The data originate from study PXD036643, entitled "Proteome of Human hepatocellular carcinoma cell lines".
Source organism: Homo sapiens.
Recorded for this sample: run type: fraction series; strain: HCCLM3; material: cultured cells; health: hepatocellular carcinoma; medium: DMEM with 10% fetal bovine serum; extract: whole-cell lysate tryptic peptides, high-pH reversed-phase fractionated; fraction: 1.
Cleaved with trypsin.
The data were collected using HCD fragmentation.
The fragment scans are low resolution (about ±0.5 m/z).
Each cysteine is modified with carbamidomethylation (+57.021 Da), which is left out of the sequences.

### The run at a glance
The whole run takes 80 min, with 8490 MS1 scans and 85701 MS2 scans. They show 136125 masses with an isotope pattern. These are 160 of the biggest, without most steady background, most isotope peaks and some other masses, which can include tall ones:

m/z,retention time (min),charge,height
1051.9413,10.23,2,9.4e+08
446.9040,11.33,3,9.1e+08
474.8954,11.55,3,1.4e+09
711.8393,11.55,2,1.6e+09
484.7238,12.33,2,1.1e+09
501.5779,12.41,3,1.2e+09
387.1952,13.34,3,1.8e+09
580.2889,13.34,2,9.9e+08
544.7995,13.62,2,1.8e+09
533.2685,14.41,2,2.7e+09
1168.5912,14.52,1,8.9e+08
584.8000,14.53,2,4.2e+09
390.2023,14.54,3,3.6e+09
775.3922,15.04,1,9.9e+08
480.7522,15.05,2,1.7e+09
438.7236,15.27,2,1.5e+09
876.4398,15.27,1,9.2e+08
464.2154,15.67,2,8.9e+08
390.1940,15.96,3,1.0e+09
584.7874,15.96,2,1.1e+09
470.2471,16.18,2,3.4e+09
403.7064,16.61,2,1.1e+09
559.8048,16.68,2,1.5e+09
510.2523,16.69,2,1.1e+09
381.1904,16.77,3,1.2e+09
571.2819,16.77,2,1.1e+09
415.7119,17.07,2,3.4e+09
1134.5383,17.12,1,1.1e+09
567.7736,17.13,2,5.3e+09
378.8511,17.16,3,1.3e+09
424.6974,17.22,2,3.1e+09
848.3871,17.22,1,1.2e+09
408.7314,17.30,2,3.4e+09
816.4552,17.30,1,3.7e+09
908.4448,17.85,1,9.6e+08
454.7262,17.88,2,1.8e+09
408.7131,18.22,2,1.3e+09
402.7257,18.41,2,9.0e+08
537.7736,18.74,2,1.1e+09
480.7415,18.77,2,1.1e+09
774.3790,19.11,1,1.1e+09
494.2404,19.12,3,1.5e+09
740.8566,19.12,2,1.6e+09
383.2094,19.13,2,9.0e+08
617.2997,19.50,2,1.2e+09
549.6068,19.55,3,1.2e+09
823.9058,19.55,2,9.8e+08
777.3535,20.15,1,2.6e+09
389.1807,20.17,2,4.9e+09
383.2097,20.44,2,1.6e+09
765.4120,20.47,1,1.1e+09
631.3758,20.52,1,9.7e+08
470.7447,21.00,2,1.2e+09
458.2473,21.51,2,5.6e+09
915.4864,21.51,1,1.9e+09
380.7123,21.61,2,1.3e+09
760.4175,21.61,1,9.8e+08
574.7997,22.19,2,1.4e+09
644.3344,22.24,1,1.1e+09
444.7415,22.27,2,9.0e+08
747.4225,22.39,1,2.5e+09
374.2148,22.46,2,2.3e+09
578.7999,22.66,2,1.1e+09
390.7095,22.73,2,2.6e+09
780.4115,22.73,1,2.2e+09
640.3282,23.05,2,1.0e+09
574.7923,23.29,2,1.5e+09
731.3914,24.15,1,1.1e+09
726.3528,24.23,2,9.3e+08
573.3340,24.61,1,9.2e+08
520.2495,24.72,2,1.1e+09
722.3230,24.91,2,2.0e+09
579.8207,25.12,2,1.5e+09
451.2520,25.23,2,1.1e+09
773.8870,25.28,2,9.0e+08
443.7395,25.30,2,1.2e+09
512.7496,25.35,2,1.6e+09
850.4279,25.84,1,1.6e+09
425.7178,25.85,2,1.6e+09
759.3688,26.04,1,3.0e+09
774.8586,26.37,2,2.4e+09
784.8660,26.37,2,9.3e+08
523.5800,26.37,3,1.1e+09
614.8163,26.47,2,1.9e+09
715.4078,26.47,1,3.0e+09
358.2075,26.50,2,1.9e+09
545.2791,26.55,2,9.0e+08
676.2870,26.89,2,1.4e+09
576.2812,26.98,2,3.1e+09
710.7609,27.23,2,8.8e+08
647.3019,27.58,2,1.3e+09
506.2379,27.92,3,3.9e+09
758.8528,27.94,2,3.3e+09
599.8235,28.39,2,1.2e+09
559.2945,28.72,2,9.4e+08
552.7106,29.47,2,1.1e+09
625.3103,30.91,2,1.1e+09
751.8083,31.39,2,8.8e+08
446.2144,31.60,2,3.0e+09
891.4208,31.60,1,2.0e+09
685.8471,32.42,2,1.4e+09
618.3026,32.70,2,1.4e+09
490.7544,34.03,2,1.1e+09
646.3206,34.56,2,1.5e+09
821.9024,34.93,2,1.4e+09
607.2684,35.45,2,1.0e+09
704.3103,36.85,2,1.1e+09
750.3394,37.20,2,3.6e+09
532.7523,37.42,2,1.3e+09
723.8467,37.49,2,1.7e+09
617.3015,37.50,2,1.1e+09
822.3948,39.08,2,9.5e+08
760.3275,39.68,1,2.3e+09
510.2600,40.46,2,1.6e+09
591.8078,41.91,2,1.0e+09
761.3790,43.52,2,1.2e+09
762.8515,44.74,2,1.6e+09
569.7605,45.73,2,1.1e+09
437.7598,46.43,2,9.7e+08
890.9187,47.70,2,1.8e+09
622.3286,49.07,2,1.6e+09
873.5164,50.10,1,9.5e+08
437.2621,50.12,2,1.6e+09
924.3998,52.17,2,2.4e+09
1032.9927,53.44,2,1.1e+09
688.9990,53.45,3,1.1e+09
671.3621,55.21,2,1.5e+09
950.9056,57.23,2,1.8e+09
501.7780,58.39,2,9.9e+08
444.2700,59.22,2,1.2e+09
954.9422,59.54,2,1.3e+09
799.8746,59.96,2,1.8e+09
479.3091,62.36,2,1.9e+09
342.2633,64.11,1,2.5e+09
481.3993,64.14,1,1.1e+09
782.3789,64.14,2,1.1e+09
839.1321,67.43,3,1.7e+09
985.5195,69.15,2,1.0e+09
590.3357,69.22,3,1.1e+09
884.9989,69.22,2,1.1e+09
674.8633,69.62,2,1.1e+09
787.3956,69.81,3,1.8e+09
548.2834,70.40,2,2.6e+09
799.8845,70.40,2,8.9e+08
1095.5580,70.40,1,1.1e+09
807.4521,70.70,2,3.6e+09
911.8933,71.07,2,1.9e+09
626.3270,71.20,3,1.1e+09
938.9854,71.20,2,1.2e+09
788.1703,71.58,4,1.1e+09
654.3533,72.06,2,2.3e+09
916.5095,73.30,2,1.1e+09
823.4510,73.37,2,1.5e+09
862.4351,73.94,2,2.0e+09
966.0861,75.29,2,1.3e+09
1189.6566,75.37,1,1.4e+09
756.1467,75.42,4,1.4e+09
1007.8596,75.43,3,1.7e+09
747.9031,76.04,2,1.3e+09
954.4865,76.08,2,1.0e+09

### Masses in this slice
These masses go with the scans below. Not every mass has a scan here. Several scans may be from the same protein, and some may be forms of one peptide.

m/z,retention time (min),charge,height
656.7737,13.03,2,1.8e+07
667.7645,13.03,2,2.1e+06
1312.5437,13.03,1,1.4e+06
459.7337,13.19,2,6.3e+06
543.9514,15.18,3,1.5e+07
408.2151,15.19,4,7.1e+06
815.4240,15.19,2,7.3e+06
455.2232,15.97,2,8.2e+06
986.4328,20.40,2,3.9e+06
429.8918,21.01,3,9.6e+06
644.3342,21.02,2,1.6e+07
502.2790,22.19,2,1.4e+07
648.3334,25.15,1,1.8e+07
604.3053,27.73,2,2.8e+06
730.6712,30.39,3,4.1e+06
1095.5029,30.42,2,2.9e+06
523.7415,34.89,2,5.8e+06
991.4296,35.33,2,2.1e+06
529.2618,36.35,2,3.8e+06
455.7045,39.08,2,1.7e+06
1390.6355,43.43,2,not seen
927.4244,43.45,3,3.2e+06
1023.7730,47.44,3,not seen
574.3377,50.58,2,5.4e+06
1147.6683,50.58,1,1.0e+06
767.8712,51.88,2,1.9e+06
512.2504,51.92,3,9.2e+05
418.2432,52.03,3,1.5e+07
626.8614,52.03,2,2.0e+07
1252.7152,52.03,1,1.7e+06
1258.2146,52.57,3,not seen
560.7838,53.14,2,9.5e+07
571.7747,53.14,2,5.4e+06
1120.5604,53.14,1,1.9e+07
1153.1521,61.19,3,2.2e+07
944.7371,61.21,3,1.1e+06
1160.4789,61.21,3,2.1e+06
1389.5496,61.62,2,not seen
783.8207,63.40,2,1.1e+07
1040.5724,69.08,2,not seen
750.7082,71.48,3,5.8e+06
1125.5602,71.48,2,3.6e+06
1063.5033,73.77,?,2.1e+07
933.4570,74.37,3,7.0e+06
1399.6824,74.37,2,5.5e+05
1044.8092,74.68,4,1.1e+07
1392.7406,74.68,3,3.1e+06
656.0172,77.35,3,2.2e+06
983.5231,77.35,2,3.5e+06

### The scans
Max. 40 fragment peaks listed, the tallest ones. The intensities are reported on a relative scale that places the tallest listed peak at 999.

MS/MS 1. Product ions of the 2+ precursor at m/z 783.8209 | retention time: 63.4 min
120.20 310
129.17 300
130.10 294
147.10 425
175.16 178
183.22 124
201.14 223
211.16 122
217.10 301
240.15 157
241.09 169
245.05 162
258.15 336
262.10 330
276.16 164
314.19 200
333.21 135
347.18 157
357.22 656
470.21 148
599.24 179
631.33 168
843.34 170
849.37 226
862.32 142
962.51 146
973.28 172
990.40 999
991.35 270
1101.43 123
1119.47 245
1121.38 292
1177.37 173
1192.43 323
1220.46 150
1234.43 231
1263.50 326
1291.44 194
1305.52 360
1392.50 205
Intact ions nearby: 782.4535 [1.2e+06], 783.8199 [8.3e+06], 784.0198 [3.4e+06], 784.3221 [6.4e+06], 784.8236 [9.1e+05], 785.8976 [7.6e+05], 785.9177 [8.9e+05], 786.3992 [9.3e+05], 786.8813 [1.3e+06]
Peaks accounted for: 129.17 [y1-18] | 147.10 [y1] | 245.05 [b2-17] | 258.15 [y2-18] | 262.10 [b2] | 276.16 [y2] | 333.21 [b3] | 347.18 [y3] | 843.34 [y7] | 973.28 [b8-17] | 990.40 [y8] | 991.35 [y8+i] | 1101.43 [y9-18] | 1119.47 [y9] | 1121.38 [b9] | 1192.43 [a10] | 1220.46 [b10] | 1234.43 [y10] | 1263.50 [a11] | 1291.44 [b11] | 1305.52 [y11] | 1392.50 [a12]
Proposed peptides:
1. FNADEFEDMVAEK + a sodium ion in place of a proton (+21.982 Da) (site open), very likely

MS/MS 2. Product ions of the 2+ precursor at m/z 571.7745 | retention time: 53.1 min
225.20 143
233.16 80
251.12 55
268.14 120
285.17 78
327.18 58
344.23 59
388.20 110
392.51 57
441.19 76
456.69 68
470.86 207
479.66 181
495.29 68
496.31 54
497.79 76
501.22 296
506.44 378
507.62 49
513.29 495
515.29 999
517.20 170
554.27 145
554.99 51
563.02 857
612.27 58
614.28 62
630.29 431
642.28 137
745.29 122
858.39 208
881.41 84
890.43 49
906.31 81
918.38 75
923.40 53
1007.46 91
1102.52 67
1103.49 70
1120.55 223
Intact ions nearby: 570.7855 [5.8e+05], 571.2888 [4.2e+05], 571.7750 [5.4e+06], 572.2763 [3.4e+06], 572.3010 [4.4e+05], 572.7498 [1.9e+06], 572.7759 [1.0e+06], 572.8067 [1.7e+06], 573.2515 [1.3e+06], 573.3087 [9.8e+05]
Peaks accounted for: 268.14 [b2-17] | 285.17 [b2] | 470.86 [b7^2] | 495.29 [b4-18] | 501.22 [y4] | 506.44 [b8^2] | 513.29 [b4] | 563.02 [prec-18^2] | 612.27 [y5-18] | 614.28 [a5] | 630.29 [y5] | 642.28 [b5] | 745.29 [y6] | 858.39 [y7] | 923.40 [b7-17]
Proposed peptides:
1. QRIDEFEAL, carrying a sodium ion in place of a proton (+21.982 Da) at an undetermined site, very likely

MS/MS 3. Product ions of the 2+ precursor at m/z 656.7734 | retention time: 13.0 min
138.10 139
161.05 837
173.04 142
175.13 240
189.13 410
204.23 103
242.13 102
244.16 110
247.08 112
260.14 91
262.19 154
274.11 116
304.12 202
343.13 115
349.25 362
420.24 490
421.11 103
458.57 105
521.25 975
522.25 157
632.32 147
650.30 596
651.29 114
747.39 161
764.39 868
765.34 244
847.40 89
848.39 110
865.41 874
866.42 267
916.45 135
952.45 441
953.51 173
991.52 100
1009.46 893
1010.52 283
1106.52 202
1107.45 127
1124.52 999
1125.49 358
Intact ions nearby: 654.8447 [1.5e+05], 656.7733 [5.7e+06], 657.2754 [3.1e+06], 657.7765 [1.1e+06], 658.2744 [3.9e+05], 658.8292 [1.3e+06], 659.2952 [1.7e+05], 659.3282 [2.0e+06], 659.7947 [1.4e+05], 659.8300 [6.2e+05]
Peaks accounted for: 161.05 [a2] | 175.13 [y1] | 189.13 [b2] | 244.16 [y2-18] | 262.19 [y2] | 304.12 [b3] | 343.13 [b4-18] | 349.25 [y3] | 420.24 [y4] | 421.11 [y4+i] | 521.25 [y5] | 522.25 [y5+i] | 632.32 [y6-18] | 650.30 [y6] | 651.29 [y6+i] | 747.39 [y7-17] | 764.39 [y7] | 765.34 [y7+i] | 847.40 [y8-18] | 848.39 [y8-17] | 865.41 [y8] | 866.42 [y8+i] | 952.45 [y9] | 953.51 [y9+i] | 991.52 [y10-18] | 1009.46 [y10] | 1010.52 [y10+i] | 1106.52 [y11-18] | 1124.52 [y11] | 1125.49 [y11+i]
Proposed peptides:
1. GMDGSTNETASSR, near certain

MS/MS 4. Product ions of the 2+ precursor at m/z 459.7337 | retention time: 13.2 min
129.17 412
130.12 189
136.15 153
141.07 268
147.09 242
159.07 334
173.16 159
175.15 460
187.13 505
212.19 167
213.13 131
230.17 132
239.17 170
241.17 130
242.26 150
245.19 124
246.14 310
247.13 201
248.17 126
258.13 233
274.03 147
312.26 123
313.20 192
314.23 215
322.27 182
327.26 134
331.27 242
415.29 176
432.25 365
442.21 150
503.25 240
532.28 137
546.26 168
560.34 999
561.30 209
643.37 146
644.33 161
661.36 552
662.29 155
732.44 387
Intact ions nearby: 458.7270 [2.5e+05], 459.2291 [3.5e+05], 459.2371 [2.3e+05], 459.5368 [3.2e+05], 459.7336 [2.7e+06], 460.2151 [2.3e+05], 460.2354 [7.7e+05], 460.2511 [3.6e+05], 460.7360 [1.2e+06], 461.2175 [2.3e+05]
Peaks accounted for: 159.07 [a2] | 175.15 [y1] | 187.13 [b2] | 230.17 [a3] | 258.13 [b3] | 313.20 [y3-18] | 314.23 [y3-17] | 331.27 [y3] | 415.29 [y4-17 or y9-18^2] | 432.25 [y4] | 503.25 [y5] | 560.34 [y6] | 561.30 [y6+i] | 643.37 [y7-18] | 644.33 [y7-17] | 661.36 [y7] | 662.29 [y7+i] | 732.44 [y8]
Proposed peptides:
1. ADATGATGVR, near certain

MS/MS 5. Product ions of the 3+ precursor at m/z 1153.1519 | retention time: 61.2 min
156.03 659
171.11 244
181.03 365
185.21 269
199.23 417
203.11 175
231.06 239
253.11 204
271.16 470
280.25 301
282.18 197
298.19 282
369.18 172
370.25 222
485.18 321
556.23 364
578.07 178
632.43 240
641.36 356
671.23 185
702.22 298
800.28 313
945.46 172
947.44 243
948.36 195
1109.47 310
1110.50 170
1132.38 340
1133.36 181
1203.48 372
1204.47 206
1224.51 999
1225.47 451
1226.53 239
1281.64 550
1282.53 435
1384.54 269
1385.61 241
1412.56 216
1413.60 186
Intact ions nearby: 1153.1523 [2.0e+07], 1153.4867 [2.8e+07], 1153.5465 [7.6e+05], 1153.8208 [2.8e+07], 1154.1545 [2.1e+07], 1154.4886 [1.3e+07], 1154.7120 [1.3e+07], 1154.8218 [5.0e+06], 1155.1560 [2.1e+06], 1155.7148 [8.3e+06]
Peaks accounted for: 156.03 [y1] | 203.11 [a2] | 231.06 [b2] | 253.11 [y2-18] | 271.16 [y2] | 370.25 [y3] | 485.18 [y4] | 556.23 [y5] | 632.43 [b11-18^2] | 641.36 [b11^2] | 671.23 [y6] | 702.22 [b6 or y13^2] | 800.28 [y7] | 947.44 [y8] | 1109.47 [b9] | 1110.50 [b9+i] | 1132.38 [y10] | 1133.36 [y10+i] | 1203.48 [y11] | 1204.47 [y11+i] | 1224.51 [b10] | 1225.47 [b10+i] | 1281.64 [b11] | 1282.53 [b11+i] | 1384.54 [a12] | 1412.56 [b12] | 1413.60 [b12+i]
Proposed peptides:
1. TEDSIRDYEDGMEVDTTPTVAGQFEDADVDH, near certain

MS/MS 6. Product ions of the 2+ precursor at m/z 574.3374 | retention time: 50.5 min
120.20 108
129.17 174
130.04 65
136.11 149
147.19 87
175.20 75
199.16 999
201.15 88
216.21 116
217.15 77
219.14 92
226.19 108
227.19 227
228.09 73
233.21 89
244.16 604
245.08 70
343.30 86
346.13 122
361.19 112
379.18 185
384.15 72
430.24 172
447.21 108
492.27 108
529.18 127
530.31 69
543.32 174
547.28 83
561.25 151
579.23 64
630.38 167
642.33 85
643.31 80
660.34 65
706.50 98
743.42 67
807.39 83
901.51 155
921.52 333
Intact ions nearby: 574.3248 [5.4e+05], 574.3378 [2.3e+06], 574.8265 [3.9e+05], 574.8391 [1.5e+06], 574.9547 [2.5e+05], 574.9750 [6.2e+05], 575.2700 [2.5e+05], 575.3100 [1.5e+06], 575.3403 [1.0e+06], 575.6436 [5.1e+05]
Peaks accounted for: 129.17 [y1-18] | 136.11 [imm Y] | 147.19 [y1] | 199.16 [a2] | 226.19 [y2-18] | 227.19 [b2] | 244.16 [y2] | 343.30 [y3] | 430.24 [y4] | 543.32 [y5] | 706.50 [y6] | 807.39 [y7] | 921.52 [y8]
Proposed peptides:
1. LINTYISVPK, near certain

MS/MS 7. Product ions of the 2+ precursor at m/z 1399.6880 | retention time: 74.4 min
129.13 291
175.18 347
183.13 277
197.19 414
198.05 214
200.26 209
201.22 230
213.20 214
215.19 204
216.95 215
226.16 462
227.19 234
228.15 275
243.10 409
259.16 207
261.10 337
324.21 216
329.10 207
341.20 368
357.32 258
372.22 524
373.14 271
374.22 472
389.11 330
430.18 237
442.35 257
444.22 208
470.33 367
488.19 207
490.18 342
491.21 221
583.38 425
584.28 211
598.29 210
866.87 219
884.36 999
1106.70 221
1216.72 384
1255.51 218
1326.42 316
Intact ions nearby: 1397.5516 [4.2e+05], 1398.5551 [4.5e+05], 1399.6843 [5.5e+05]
Peaks accounted for: 175.18 [y1] | 200.26 [a2] | 228.15 [b2] | 324.21 [b3-17] | 341.20 [b3] | 442.35 [a4] | 470.33 [b4] | 490.18 [y3] | 583.38 [b5] | 584.28 [b5+i] | 884.36 [y6] | 1255.51 [y11] | 1326.42 [y12]
Proposed peptides:
1. KVIEINPYLLGTMAGGAADCSFWER, very likely

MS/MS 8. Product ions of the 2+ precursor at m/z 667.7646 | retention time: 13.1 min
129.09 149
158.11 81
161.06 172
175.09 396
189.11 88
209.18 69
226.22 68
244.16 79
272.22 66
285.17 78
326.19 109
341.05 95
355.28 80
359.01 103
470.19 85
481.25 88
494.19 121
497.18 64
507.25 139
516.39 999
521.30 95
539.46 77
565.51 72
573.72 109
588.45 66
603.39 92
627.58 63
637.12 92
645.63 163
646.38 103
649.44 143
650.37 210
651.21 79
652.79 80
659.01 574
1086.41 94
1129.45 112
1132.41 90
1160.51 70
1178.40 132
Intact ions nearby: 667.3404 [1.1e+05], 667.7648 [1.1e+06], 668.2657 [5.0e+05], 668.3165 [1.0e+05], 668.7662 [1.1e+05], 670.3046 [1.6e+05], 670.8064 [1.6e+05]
Compared with scan 3, this peptide measures about 21.98 Da heavier. The peaks in common include that scan's b2, y1, y5 and y6. Moved by the same mass: scan 3's b3 to 326.19.
Peaks accounted for: 158.11 [y1-17] | 161.06 [a2] | 175.09 [y1] | 189.11 [b2] | 244.16 [y2-18] | 326.19 [b3] | 470.19 [b5] | 521.30 [y5] | 573.72 [y11^2] | 650.37 [y6] | 651.21 [y6+i] | 659.01 [prec-18^2] | 1129.45 [y11-17] | 1132.41 [a12] | 1160.51 [b12]
Proposed peptides:
1. GMDGSTNETASSR with a sodium ion in place of a proton (+21.982 Da); the site is not settled, very likely

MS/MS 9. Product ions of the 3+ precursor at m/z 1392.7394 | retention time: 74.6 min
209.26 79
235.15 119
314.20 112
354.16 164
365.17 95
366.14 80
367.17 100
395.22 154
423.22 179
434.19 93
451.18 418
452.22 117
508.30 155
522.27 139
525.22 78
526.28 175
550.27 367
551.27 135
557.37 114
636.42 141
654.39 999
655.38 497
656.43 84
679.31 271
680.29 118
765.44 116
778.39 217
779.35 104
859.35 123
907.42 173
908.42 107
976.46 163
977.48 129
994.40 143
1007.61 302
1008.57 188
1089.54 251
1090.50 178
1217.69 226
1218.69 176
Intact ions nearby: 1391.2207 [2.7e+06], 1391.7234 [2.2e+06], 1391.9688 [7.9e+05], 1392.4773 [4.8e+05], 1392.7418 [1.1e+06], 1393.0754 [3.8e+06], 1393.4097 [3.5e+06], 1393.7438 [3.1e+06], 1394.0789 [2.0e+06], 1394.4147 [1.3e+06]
Peaks accounted for: 314.20 [b3] | 423.22 [a4] | 434.19 [b4-17] | 451.18 [b4] | 452.22 [b4+i] | 522.27 [a5] | 550.27 [b5] | 551.27 [b5+i] | 557.37 [y5] | 636.42 [y6-18] | 654.39 [y6] | 655.38 [y6+i] | 679.31 [b6] | 680.29 [b6+i] | 765.44 [y7-17 or b14^2] | 778.39 [b7] | 779.35 [b7+i] | 907.42 [b8] | 908.42 [b8+i] | 976.46 [b9-18] | 994.40 [b9] | 1007.61 [y10] | 1008.57 [y10+i] | 1089.54 [b10-18] | 1217.69 [y12] | 1218.69 [y12+i]
Proposed peptides:
1. NAQHVEVESIPLPDMPHAPSNILIQDIPLPGAQPPSILK, very likely

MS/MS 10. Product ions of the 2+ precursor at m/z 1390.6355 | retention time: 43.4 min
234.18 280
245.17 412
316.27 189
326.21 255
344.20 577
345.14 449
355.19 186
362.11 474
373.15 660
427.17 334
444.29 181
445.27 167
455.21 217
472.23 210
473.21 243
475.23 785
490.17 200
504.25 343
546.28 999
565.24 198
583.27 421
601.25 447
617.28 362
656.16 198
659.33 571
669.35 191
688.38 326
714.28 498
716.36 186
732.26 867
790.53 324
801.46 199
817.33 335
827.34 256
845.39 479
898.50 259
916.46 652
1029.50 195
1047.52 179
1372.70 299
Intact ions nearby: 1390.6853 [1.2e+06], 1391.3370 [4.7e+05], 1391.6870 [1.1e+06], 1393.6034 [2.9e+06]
Peaks accounted for: 427.17 [b4-17] | 444.29 [b4] | 565.24 [y4] | 669.35 [b6-17] | 898.50 [b8-17]
Proposed peptides:
1. KAEDIENDALSPEEQEECKNYLR, toss-up

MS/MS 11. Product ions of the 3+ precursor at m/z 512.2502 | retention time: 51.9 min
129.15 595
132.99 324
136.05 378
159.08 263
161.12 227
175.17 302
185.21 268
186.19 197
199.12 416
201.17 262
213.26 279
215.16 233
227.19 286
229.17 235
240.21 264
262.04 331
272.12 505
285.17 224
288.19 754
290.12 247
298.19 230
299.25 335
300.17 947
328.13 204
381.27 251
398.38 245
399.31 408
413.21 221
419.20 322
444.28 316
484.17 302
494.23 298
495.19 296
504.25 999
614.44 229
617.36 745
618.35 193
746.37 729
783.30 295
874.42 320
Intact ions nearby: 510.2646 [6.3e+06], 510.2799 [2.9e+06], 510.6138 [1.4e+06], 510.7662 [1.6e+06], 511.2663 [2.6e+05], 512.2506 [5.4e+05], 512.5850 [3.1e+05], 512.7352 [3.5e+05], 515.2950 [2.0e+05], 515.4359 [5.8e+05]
Peaks accounted for: 132.99 [a1] | 175.17 [y1] | 262.04 [a2] | 288.19 [y2] | 290.12 [b2] | 419.20 [b3] | 504.25 [y4] | 614.44 [y10-18^2] | 617.36 [y5] | 618.35 [y5+i] | 746.37 [y6] | 874.42 [y7]
Proposed peptides:
1. CEELEKEISELR, near certain

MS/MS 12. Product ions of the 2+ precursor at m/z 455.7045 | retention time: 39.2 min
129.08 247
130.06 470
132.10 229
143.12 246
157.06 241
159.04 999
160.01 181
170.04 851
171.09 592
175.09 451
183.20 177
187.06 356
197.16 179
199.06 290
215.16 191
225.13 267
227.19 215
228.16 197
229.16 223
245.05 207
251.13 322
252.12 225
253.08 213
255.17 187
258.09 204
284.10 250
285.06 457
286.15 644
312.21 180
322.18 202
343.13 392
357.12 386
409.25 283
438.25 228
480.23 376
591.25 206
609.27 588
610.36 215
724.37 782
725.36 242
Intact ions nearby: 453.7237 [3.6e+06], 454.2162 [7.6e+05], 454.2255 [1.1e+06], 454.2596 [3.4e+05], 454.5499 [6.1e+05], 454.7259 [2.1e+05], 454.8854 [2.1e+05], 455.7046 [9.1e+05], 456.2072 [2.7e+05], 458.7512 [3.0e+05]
Peaks accounted for: 157.06 [y1-18] | 175.09 [y1] | 284.10 [b2-18] | 322.18 [y2] | 409.25 [y3] | 480.23 [y4] | 591.25 [y5-18] | 609.27 [y5] | 610.36 [y5+i] | 724.37 [y6] | 725.36 [y6+i]
Proposed peptides:
1. WDEASFR, near certain

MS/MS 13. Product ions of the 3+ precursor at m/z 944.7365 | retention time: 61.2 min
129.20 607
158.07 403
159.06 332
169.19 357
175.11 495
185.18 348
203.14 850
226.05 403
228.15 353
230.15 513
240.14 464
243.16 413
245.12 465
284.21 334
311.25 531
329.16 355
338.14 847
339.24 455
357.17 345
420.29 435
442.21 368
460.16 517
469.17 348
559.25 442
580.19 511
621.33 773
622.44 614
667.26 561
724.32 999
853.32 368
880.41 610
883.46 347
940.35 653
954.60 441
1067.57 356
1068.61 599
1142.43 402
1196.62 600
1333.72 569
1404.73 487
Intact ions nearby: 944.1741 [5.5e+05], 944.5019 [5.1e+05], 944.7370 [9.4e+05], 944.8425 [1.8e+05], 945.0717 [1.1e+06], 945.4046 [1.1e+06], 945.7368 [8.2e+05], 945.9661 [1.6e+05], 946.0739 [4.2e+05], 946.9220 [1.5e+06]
Peaks accounted for: 203.14 [a2] | 420.29 [y4] | 442.21 [b5-18] | 460.16 [b5] | 559.25 [b6] | 580.19 [y5] | 667.26 [y6] | 724.32 [y7] | 853.32 [y8] | 880.41 [b18-18^2] | 940.35 [y9] | 1142.43 [y11]
Proposed peptides:
1. MVTGAVASVLEDEATDTSDSEGSCGSEK, very likely

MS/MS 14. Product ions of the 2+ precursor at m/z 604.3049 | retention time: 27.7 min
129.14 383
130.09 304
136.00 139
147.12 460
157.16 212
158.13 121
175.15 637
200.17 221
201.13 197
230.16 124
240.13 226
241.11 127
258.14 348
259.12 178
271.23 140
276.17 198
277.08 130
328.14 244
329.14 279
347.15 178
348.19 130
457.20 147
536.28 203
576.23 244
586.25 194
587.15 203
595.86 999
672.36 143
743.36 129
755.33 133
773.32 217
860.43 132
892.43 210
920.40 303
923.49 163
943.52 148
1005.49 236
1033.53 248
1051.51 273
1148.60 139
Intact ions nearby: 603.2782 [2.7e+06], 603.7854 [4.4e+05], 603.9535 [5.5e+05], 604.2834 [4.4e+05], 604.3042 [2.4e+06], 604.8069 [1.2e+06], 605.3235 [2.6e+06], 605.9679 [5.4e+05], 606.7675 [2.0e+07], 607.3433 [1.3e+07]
Peaks accounted for: 129.14 [a1] | 157.16 [y1-18] | 175.15 [y1] | 271.23 [y2-17] | 536.28 [y4] | 672.36 [b5] | 755.33 [b6-18] | 773.32 [b6] | 892.43 [a7] | 920.40 [b7] | 923.49 [y7] | 1005.49 [a8] | 1033.53 [b8] | 1051.51 [y8]
Proposed peptides:
1. RQEEETFLR, near certain

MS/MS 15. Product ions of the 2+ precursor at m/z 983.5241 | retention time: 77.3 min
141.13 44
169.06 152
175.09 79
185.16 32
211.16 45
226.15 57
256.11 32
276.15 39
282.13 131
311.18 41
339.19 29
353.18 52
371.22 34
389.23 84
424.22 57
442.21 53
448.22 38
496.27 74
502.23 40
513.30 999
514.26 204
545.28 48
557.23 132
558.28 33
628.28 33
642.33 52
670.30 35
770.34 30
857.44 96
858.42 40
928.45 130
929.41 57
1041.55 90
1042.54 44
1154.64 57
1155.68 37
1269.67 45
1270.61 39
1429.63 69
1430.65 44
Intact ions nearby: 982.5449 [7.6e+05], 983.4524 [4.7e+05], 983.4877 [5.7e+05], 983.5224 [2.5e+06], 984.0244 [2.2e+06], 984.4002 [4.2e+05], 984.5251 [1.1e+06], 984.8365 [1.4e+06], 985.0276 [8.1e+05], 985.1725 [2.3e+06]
Peaks accounted for: 175.09 [y1] | 256.11 [b3] | 353.18 [b4] | 424.22 [b5] | 496.27 [y4-17] | 513.30 [y4] | 514.26 [y4+i] | 628.28 [y5] | 770.34 [y7] | 857.44 [y8] | 858.42 [y8+i] | 928.45 [y9] | 929.41 [y9+i] | 1041.55 [y10] | 1042.54 [y10+i] | 1154.64 [y11] | 1155.68 [y11+i] | 1269.67 [y12] | 1270.61 [y12+i] | 1429.63 [y13] | 1430.65 [y13+i]
Proposed peptides:
1. AALPALCDLLASAADPQIR, near certain

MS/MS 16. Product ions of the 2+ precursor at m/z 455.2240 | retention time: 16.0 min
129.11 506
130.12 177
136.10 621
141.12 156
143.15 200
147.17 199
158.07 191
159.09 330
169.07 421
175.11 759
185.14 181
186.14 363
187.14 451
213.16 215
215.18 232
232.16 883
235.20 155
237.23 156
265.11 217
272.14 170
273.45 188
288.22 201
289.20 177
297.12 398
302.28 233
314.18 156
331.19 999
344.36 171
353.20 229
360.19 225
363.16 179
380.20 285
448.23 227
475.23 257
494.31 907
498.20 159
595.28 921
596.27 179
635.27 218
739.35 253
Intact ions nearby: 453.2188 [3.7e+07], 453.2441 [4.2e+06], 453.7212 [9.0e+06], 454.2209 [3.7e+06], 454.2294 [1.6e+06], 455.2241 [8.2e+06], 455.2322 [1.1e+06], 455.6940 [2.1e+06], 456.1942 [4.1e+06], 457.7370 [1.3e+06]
Peaks accounted for: 136.10 [imm Y] | 158.07 [y1-17] | 159.09 [a2] | 169.07 [b2-18] | 175.11 [y1] | 187.14 [b2] | 232.16 [y2] | 297.12 [b3-18] | 314.18 [y3-17] | 331.19 [y3] | 494.31 [y4] | 595.28 [y5] | 596.27 [y5+i]
Proposed peptides:
1. EGQTYVGR, near certain

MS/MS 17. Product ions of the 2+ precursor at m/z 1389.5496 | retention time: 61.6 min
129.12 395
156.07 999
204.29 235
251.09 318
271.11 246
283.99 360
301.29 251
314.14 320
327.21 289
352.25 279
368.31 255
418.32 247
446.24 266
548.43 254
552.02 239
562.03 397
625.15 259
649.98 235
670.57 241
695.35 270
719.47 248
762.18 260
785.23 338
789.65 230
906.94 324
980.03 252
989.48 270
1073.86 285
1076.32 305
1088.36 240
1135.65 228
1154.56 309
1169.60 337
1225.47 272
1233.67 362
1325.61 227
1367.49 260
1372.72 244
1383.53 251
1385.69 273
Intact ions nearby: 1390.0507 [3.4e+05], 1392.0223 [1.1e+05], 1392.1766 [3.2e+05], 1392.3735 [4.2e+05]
Peaks accounted for: no assignments
Proposed peptides: no peptide assigned

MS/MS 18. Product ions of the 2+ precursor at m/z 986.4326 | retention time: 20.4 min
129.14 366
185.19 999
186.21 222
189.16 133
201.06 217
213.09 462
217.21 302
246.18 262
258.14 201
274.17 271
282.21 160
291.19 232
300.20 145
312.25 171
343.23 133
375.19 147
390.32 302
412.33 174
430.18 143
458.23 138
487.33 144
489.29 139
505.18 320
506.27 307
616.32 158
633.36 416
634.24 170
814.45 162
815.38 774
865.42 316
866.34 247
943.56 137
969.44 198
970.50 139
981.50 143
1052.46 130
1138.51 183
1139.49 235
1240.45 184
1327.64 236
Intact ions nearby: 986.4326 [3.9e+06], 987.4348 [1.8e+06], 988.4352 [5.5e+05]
Peaks accounted for: 129.14 [y1-18] | 185.19 [a2] | 213.09 [b2] | 258.14 [y2-18] | 282.21 [b3-18] | 300.20 [b3] | 390.32 [y3] | 458.23 [a5] | 505.18 [y4] | 616.32 [y5-17] | 633.36 [y5] | 634.24 [y5+i] | 865.42 [y7] | 1138.51 [y10]
Proposed peptides:
1. VISEGCSTSADTMKDNEK, very likely

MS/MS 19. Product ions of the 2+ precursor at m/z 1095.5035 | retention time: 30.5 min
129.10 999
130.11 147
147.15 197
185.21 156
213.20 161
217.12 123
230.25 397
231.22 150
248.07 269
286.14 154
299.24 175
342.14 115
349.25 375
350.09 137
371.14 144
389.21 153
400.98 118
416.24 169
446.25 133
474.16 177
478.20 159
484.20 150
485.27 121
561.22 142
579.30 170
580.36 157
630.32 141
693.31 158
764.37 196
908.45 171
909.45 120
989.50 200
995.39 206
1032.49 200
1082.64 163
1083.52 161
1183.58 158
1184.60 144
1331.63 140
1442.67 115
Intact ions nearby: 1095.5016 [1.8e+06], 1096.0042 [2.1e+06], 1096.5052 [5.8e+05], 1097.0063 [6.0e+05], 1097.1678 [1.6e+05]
Peaks accounted for: 129.10 [y1-18] | 147.15 [y1] | 213.20 [b2-17] | 230.25 [b2] | 248.07 [y2] | 299.24 [b3-18] | 349.25 [y3] | 446.25 [b4] | 478.20 [y4] | 561.22 [b5] | 579.30 [y5] | 693.31 [y6] | 764.37 [y7] | 908.45 [y9] | 909.45 [y9+i] | 989.50 [b9-18] | 995.39 [y10] | 1082.64 [y11] | 1183.58 [y12] | 1184.60 [y12+i] | 1442.67 [y14-17]
Proposed peptides:
1. TKSEN[Deamidated]GLEFTSSGSANTETTK, very likely

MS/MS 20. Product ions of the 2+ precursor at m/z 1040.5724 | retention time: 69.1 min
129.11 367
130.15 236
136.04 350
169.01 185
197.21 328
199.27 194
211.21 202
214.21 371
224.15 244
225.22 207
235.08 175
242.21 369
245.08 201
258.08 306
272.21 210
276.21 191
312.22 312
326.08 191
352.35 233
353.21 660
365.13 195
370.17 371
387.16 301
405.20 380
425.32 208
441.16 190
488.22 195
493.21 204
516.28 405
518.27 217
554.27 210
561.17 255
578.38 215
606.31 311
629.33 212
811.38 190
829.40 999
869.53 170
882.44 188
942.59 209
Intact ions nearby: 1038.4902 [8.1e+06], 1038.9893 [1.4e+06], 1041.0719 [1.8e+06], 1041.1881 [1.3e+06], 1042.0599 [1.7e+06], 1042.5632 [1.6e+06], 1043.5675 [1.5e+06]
Peaks accounted for: 129.11 [y1-18] | 136.04 [imm Y] | 214.21 [a2] | 224.15 [b2-18] | 242.21 [b2] | 276.21 [y2] | 353.21 [b3-17] | 370.17 [b3] | 387.16 [y3-18] | 405.20 [y3] | 516.28 [b4-17] | 518.27 [y4] | 629.33 [b5-17] | 811.38 [y7-18] | 829.40 [y7] | 869.53 [b7-18] | 942.59 [y8]
Proposed peptides:
1. QLQYLLQNHLPTLLEEK, very likely

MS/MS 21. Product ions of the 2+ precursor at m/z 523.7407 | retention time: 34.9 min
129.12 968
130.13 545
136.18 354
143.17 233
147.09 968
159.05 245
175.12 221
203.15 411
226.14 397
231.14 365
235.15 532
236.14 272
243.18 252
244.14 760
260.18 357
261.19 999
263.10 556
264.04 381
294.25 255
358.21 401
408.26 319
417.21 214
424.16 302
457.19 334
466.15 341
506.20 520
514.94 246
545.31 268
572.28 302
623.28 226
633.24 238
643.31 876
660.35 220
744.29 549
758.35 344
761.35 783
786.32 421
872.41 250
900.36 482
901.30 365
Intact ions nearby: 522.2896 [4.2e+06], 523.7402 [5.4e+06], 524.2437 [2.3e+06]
Peaks accounted for: 129.12 [y1-18] | 136.18 [imm Y] | 147.09 [y1] | 243.18 [y2-18] | 261.19 [y2] | 424.16 [y3] | 466.15 [y8^2] | 506.20 [b5-18] | 514.94 [prec-18^2] | 623.28 [b6] | 660.35 [y5] | 761.35 [y6] | 786.32 [b7] | 872.41 [a8] | 900.36 [b8]
Proposed peptides:
1. DGLTDVYNK with a sodium ion in place of a proton (+21.982 Da); the site is not settled, very likely

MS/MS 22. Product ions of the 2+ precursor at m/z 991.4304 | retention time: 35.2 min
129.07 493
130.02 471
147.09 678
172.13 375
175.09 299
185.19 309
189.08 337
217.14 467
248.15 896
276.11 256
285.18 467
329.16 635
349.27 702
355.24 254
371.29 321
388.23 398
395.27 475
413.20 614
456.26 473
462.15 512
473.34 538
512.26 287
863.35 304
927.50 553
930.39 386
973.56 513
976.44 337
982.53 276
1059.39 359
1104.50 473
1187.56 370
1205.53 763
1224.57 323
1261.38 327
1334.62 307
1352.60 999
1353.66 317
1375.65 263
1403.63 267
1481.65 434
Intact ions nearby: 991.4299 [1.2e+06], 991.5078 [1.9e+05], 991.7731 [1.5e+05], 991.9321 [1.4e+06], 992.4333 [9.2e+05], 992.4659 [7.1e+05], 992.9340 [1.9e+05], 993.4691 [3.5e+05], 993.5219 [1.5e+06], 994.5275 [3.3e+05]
Relative to scan 19, the neutral mass is about 208.15 Da lighter. Recurring here: that scan's y1, y2 and y3.
Peaks accounted for: 129.07 [y1-18] | 147.09 [y1] | 189.08 [a2] | 217.14 [b2] | 248.15 [y2] | 349.27 [y3] | 388.23 [b4] | 930.39 [y9] | 982.53 [prec-18^2] | 1104.50 [y11] | 1205.53 [y12] | 1352.60 [y13] | 1353.66 [y13+i] | 1481.65 [y14]
Proposed peptides:
1. SENGLEFTSSGSANTETTK with a sodium ion in place of a proton (+21.982 Da); the site is not settled, very likely

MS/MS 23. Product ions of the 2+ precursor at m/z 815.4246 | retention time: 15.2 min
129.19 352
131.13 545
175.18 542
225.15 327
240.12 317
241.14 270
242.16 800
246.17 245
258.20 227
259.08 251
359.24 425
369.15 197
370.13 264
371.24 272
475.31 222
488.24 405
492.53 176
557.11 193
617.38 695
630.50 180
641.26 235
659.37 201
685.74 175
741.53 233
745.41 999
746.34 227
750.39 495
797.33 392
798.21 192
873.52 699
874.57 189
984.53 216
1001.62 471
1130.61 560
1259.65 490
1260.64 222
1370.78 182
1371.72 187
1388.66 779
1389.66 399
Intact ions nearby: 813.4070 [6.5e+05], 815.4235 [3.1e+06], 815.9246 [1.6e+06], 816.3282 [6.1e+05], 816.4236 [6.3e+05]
Peaks accounted for: 175.18 [y1] | 225.15 [b2-17] | 242.16 [b2] | 246.17 [y2] | 359.24 [y3] | 371.24 [b3] | 488.24 [y4] | 492.53 [y8-18^2] | 617.38 [y5] | 630.50 [y10^2] | 745.41 [y6] | 746.34 [y6+i] | 873.52 [y7] | 874.57 [y7+i] | 984.53 [y8-17] | 1001.62 [y8] | 1130.61 [y9] | 1259.65 [y10] | 1260.64 [y10+i] | 1370.78 [y11-18] | 1371.72 [y11-17] | 1388.66 [y11] | 1389.66 [y11+i]
Proposed peptides:
1. LQEEEQKKEELAR, near certain

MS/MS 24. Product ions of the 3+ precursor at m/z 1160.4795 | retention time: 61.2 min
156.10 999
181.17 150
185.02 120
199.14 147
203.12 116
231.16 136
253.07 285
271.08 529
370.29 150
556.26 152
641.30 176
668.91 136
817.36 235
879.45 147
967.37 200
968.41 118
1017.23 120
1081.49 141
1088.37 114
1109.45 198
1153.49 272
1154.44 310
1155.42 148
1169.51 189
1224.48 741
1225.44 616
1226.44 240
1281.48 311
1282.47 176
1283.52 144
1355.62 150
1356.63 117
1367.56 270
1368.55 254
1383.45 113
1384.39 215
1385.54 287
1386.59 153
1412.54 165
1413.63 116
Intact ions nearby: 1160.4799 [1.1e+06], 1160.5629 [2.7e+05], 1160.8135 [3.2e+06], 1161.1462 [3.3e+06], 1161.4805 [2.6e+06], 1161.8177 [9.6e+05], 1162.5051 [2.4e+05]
Peaks accounted for: 156.10 [y1] | 203.12 [a2] | 231.16 [b2] | 253.07 [y2-18] | 271.08 [y2] | 370.29 [y3] | 556.26 [y5] | 641.30 [b11^2] | 817.36 [b7] | 1081.49 [a9] | 1109.45 [b9] | 1154.44 [y10] | 1155.42 [y10+i] | 1224.48 [b10] | 1225.44 [y11] | 1226.44 [y11+i] | 1281.48 [b11] | 1282.47 [b11+i] | 1412.54 [b12] | 1413.63 [b12+i]
Proposed peptides:
1. TEDSIRDYEDGMEVDTTPTVAGQFEDADVDH + a sodium ion in place of a proton (+21.982 Da) (site open), toss-up

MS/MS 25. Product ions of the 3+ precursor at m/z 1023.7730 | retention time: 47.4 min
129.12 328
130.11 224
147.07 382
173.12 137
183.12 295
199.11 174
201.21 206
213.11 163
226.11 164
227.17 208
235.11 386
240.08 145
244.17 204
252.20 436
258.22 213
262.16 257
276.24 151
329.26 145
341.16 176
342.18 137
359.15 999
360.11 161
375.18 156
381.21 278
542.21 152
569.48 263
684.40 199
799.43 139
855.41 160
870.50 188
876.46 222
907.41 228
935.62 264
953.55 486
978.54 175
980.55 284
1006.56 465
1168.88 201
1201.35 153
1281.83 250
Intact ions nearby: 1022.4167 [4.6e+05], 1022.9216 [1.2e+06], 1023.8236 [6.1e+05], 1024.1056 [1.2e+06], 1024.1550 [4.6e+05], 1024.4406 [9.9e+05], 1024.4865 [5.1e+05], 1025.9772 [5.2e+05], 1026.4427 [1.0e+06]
Peaks accounted for: 129.12 [y1-18] | 147.07 [y1] | 235.11 [b2-17] | 244.17 [y2-18] | 252.20 [b2] | 262.16 [y2] | 341.16 [y3-18] | 359.15 [y3] | 360.11 [y3+i] | 381.21 [b3] | 569.48 [y5] | 978.54 [a10] | 1006.56 [b10] | 1201.35 [b23^2]
Proposed peptides:
1. NHETDGGSAHGDDDDDGPHFEPVVPLPDK, very likely

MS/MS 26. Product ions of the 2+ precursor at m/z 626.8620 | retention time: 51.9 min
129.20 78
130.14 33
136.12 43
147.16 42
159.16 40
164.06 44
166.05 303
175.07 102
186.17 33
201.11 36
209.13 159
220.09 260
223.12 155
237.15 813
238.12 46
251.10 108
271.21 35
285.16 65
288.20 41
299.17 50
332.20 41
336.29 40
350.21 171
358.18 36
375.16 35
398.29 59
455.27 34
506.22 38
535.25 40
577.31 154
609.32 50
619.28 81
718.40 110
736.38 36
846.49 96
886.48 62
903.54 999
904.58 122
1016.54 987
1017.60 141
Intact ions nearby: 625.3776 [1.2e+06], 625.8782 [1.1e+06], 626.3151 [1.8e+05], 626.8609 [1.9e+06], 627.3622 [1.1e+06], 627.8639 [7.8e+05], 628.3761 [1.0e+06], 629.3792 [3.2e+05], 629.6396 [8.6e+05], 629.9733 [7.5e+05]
Peaks accounted for: 175.07 [y1] | 209.13 [a2] | 220.09 [b2-17] | 237.15 [b2] | 271.21 [y2-17] | 288.20 [y2] | 332.20 [b3-18] | 350.21 [b3] | 358.18 [y3-17] | 375.16 [y3] | 506.22 [y4] | 535.25 [b5] | 577.31 [y10^2] | 619.28 [y5] | 718.40 [y6] | 846.49 [y7] | 886.48 [y8-17] | 903.54 [y8] | 904.58 [y8+i] | 1016.54 [y9] | 1017.60 [y9+i]
Proposed peptides:
1. VHIGQVIMSIR, near certain

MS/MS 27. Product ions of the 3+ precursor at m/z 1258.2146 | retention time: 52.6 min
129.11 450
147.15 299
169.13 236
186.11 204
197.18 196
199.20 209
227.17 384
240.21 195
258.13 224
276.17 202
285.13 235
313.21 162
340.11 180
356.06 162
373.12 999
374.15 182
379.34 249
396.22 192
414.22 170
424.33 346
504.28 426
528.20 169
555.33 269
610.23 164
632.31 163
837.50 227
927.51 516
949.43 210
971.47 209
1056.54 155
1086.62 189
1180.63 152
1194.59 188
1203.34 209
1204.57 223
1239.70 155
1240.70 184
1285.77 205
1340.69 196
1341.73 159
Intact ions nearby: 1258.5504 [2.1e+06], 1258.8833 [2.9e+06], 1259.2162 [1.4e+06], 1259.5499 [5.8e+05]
Peaks accounted for: 129.11 [y1-18] | 147.15 [y1] | 169.13 [b2-17] | 186.11 [b2] | 258.13 [y2-18] | 276.17 [y2] | 373.12 [y3] | 414.22 [b5-17] | 504.28 [y4] | 528.20 [b6-18] | 632.31 [y5] | 927.51 [y8] | 949.43 [b25^3] | 1056.54 [y9] | 1180.63 [b11] | 1239.70 [y21^2] | 1285.77 [b23^2] | 1340.69 [y11] | 1341.73 [y11+i]
Proposed peptides:
1. ANTSGDFEKDDDAYKTEDSDDIHFEPVVQMPEK, very likely

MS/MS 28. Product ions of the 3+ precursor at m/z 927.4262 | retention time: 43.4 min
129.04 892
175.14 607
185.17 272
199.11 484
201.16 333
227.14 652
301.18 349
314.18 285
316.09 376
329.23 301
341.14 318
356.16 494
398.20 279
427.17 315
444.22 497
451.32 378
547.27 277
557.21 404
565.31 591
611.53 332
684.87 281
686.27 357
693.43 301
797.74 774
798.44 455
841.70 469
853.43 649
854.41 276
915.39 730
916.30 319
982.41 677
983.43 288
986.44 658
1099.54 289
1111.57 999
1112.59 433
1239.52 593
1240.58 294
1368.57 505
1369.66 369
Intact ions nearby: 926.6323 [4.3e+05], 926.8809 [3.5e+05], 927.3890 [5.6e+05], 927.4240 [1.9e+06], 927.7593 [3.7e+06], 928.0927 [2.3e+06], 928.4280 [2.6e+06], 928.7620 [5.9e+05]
Peaks accounted for: 175.14 [y1] | 301.18 [a3] | 329.23 [b3] | 427.17 [b4-17 or y6^2] | 444.22 [b4] | 451.32 [y3] | 547.27 [y4-18] | 557.21 [b5] | 565.31 [y4] | 684.87 [y10^2] | 686.27 [b6] | 693.43 [y5] | 797.74 [y12^2] | 841.70 [y13^2] | 853.43 [y6] | 854.41 [y6+i] | 915.39 [b8] | 916.30 [b8+i] | 982.41 [y7] | 983.43 [y7+i] | 986.44 [b9] | 1099.54 [b10] | 1111.57 [y8] | 1239.52 [y9] | 1240.58 [y9+i] | 1368.57 [y10] | 1369.66 [y10+i]
Proposed peptides:
1. KAEDIENDALSPEEQEECKNYLR, near certain

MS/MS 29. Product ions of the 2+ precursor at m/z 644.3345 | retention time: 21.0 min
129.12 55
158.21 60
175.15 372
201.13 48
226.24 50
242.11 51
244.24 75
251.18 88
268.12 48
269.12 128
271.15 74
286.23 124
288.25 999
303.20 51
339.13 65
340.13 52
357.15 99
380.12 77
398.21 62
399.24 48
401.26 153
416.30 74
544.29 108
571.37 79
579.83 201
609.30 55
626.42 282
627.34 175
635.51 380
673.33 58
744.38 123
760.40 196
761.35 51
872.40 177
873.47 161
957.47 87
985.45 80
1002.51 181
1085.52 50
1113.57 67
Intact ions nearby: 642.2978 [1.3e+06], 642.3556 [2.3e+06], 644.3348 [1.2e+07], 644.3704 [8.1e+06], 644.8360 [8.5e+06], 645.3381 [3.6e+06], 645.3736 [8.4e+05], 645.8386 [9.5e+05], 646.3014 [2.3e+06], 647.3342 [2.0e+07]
Peaks accounted for: 158.21 [y1-17] | 175.15 [y1] | 268.12 [b2-18] | 269.12 [b2-17] | 286.23 [b2] | 303.20 [y2] | 416.30 [y3] | 544.29 [y4] | 579.83 [y9^2] | 635.51 [prec-18^2] | 673.33 [y5] | 744.38 [b6] | 760.40 [y6] | 761.35 [y6+i] | 872.40 [b7] | 873.47 [y7] | 957.47 [a8] | 1002.51 [y8] | 1085.52 [a9] | 1113.57 [b9]
Proposed peptides:
1. ERELSEQIQR, near certain

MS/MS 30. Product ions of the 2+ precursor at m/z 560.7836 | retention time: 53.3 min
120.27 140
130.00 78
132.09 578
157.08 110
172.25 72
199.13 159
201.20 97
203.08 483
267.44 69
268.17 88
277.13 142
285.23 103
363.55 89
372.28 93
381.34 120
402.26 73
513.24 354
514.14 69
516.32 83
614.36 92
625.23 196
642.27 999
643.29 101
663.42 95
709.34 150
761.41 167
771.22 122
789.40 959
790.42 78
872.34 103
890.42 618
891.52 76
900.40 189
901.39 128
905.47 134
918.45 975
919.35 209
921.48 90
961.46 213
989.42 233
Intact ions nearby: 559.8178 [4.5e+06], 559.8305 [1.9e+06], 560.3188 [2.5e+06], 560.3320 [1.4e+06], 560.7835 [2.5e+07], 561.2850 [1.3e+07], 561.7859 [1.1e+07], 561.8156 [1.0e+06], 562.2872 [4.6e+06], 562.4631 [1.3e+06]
Against scan 2, this peptide measures about 21.98 Da lighter. Recurring here: that scan's b2, b4 and b5.
Peaks accounted for: 132.09 [y1] | 203.08 [y2] | 268.17 [b2-17] | 285.23 [b2] | 381.34 [b3-17] | 513.24 [b4] | 514.14 [b4+i] | 625.23 [b5-17] | 642.27 [b5] | 643.29 [b5+i] | 761.41 [a6] | 789.40 [b6] | 790.42 [b6+i] | 890.42 [a7] | 900.40 [b7-18] | 918.45 [b7] | 919.35 [b7+i] | 961.46 [a8] | 989.42 [b8]
Proposed peptides:
1. QRIDEFEAL, near certain

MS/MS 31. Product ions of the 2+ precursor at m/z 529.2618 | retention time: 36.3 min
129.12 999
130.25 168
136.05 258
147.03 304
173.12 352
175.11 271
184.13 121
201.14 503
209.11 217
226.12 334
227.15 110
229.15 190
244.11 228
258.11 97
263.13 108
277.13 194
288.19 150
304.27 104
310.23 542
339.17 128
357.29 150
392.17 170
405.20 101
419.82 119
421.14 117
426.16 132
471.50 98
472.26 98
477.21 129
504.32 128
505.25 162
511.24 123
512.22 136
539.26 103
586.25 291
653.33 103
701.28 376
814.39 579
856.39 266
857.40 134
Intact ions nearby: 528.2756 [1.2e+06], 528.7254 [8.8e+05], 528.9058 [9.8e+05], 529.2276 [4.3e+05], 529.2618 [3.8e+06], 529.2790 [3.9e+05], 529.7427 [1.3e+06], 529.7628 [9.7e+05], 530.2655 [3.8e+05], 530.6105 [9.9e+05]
Peaks accounted for: 129.12 [y1-18] | 136.05 [imm Y] | 147.03 [y1] | 226.12 [b2-18] | 244.11 [b2] | 310.23 [y2] | 339.17 [b3-18] | 357.29 [b3] | 472.26 [b4] | 586.25 [y4] | 701.28 [y5] | 814.39 [y6]
Proposed peptides:
1. DKLDFEYK, near certain

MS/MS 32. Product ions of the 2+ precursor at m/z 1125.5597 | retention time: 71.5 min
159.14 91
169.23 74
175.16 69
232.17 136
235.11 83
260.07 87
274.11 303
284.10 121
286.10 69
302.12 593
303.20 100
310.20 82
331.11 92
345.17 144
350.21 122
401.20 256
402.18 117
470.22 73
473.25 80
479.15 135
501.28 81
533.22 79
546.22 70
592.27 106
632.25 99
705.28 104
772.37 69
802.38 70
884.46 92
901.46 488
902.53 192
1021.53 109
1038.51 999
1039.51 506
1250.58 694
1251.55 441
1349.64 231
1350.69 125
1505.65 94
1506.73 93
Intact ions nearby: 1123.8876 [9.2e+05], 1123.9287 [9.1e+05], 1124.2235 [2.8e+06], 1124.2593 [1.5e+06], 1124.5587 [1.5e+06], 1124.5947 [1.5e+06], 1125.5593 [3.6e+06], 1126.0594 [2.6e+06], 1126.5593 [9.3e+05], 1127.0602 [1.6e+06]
Peaks accounted for: 159.14 [imm W] | 175.16 [y1] | 274.11 [a2] | 284.10 [b2-18] | 302.12 [b2] | 401.20 [b3] | 479.15 [y4] | 533.22 [a4] | 592.27 [y5] | 632.25 [b5] | 705.28 [y6] | 802.38 [b7] | 884.46 [y8-17] | 901.46 [y8] | 902.53 [y8+i] | 1021.53 [y9-17] | 1038.51 [y9] | 1039.51 [y9+i] | 1250.58 [y11] | 1251.55 [y11+i] | 1349.64 [y12 or b12] | 1505.65 [y14] | 1506.73 [y14+i]
Proposed peptides:
1. DWVCALGVVPDHPVLLSGCR, near certain

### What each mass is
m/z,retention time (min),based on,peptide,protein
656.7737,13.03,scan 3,GMDGSTNETASSR,RRP15
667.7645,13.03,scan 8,GMDGSTNETASSR + a sodium ion in place of a proton (+21.982 Da) (site open),RRP15
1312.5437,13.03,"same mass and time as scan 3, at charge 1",GMDGSTNETASSR,RRP15
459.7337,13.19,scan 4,ADATGATGVR,KIF16B
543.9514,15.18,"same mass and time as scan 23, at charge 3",LQEEEQKKEELAR,TPX2
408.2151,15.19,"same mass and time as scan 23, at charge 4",LQEEEQKKEELAR,TPX2
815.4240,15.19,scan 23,LQEEEQKKEELAR,TPX2
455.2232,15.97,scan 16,EGQTYVGR,KIF16B
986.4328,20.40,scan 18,VISEGCSTSADTMKDNEK,KIF16B
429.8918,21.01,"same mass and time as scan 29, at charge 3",ERELSEQIQR,EZR
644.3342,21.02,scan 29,ERELSEQIQR,EZR
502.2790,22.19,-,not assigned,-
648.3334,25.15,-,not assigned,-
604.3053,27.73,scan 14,RQEEETFLR,KIF16B
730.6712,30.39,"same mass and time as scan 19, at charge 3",TKSEN[Deamidated]GLEFTSSGSANTETTK,VDAC1
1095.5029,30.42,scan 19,TKSEN[Deamidated]GLEFTSSGSANTETTK,VDAC1
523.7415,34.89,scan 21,"DGLTDVYNK and a sodium ion in place of a proton (+21.982 Da), position not fixed by the fragments",ACAT1
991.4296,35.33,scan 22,SENGLEFTSSGSANTETTK with a sodium ion in place of a proton (+21.982 Da) (unlocalised),VDAC1
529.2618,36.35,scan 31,DKLDFEYK,HOOK3
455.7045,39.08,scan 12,WDEASFR,KIF16B
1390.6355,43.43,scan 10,KAEDIENDALSPEEQEECKNYLR (uncertain),"RANBP2, if the peptide is right"
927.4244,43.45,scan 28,KAEDIENDALSPEEQEECKNYLR,RANBP2
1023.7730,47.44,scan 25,NHETDGGSAHGDDDDDGPHFEPVVPLPDK,RANBP2
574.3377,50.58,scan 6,LINTYISVPK,TRAPPC5
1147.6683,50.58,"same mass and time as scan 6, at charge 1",LINTYISVPK,TRAPPC5
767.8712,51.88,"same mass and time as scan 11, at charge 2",CEELEKEISELR,HOOK3
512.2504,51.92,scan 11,CEELEKEISELR,HOOK3
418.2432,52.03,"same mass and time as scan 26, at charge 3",VHIGQVIMSIR,RPL10 (or a close relative)
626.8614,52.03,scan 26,VHIGQVIMSIR,RPL10 (or a close relative)
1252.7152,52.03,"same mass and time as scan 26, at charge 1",VHIGQVIMSIR,RPL10 (or a close relative)
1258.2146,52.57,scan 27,ANTSGDFEKDDDAYKTEDSDDIHFEPVVQMPEK,RANBP2 (or a close relative)
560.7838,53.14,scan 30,QRIDEFEAL,EZR
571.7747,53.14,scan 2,"QRIDEFEAL plus a sodium ion in place of a proton (+21.982 Da), site not determined",EZR
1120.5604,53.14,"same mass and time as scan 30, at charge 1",QRIDEFEAL,EZR
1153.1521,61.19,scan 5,TEDSIRDYEDGMEVDTTPTVAGQFEDADVDH,CLNS1A
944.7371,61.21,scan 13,MVTGAVASVLEDEATDTSDSEGSCGSEK,RRP15
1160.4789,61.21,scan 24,"TEDSIRDYEDGMEVDTTPTVAGQFEDADVDH plus a sodium ion in place of a proton (+21.982 Da), site not determined (only a guess)","CLNS1A, if the peptide is right"
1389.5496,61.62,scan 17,not assigned,-
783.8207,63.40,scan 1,FNADEFEDMVAEK + a sodium ion in place of a proton (+21.982 Da) (site open),RPL10
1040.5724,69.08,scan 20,QLQYLLQNHLPTLLEEK,KIF16B
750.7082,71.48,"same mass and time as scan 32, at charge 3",DWVCALGVVPDHPVLLSGCR,KIF21A
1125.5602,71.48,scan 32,DWVCALGVVPDHPVLLSGCR,KIF21A
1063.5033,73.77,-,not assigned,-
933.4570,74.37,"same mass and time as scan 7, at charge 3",KVIEINPYLLGTMAGGAADCSFWER,PSMB5
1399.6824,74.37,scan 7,KVIEINPYLLGTMAGGAADCSFWER,PSMB5
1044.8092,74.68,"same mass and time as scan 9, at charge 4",NAQHVEVESIPLPDMPHAPSNILIQDIPLPGAQPPSILK,WBP11
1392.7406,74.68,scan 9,NAQHVEVESIPLPDMPHAPSNILIQDIPLPGAQPPSILK,WBP11
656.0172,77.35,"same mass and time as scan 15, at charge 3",AALPALCDLLASAADPQIR,IPO4
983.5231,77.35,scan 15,AALPALCDLLASAADPQIR,IPO4

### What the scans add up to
- Scans 1 and 26: 2 peptides of Large ribosomal subunit protein uL16 (RPL10, P27635). These scans cover residues 129-139 and 176-188 of its 214 residues. 1 of the peptides could also come from a close relative.
- Scans 2, 29 and 30: 2 peptides of Ezrin (EZR, P15311). These scans cover residues 362-371 and 578-586 of its 586 residues.
- Scans 3, 8 and 13: 2 peptides of RRP15-like protein (RRP15, Q9Y3B9). These scans cover residues 26-53 and 216-228 of its 282 residues.
- Scans 4, 12, 14, 16, 18 and 20: 6 peptides of Kinesin-like protein KIF16B (KIF16B, Q96L93). These scans cover residues 139-145, 259-268, 475-482, 696-704, 908-924 and 1136-1153 of its 1317 residues.
- Scans 11 and 31: 2 peptides of Protein Hook homolog 3 (HOOK3, Q86VS8). These scans cover residues 272-283 and 390-397 of its 718 residues.
- Scans 19 and 22: 2 peptides of Non-selective voltage-gated ion channel VDAC1 (VDAC1, P21796). These scans cover residues 33-53 of its 283 residues.
- Scans 25, 27 and 28: 3 peptides of E3 SUMO-protein ligase RanBP2 (RANBP2, P49792). These scans cover residues 690-712, 1153-1181 and 1990-2022 of its 3224 residues. 1 of the peptides could also come from a close relative. Scan 10 may belong here too.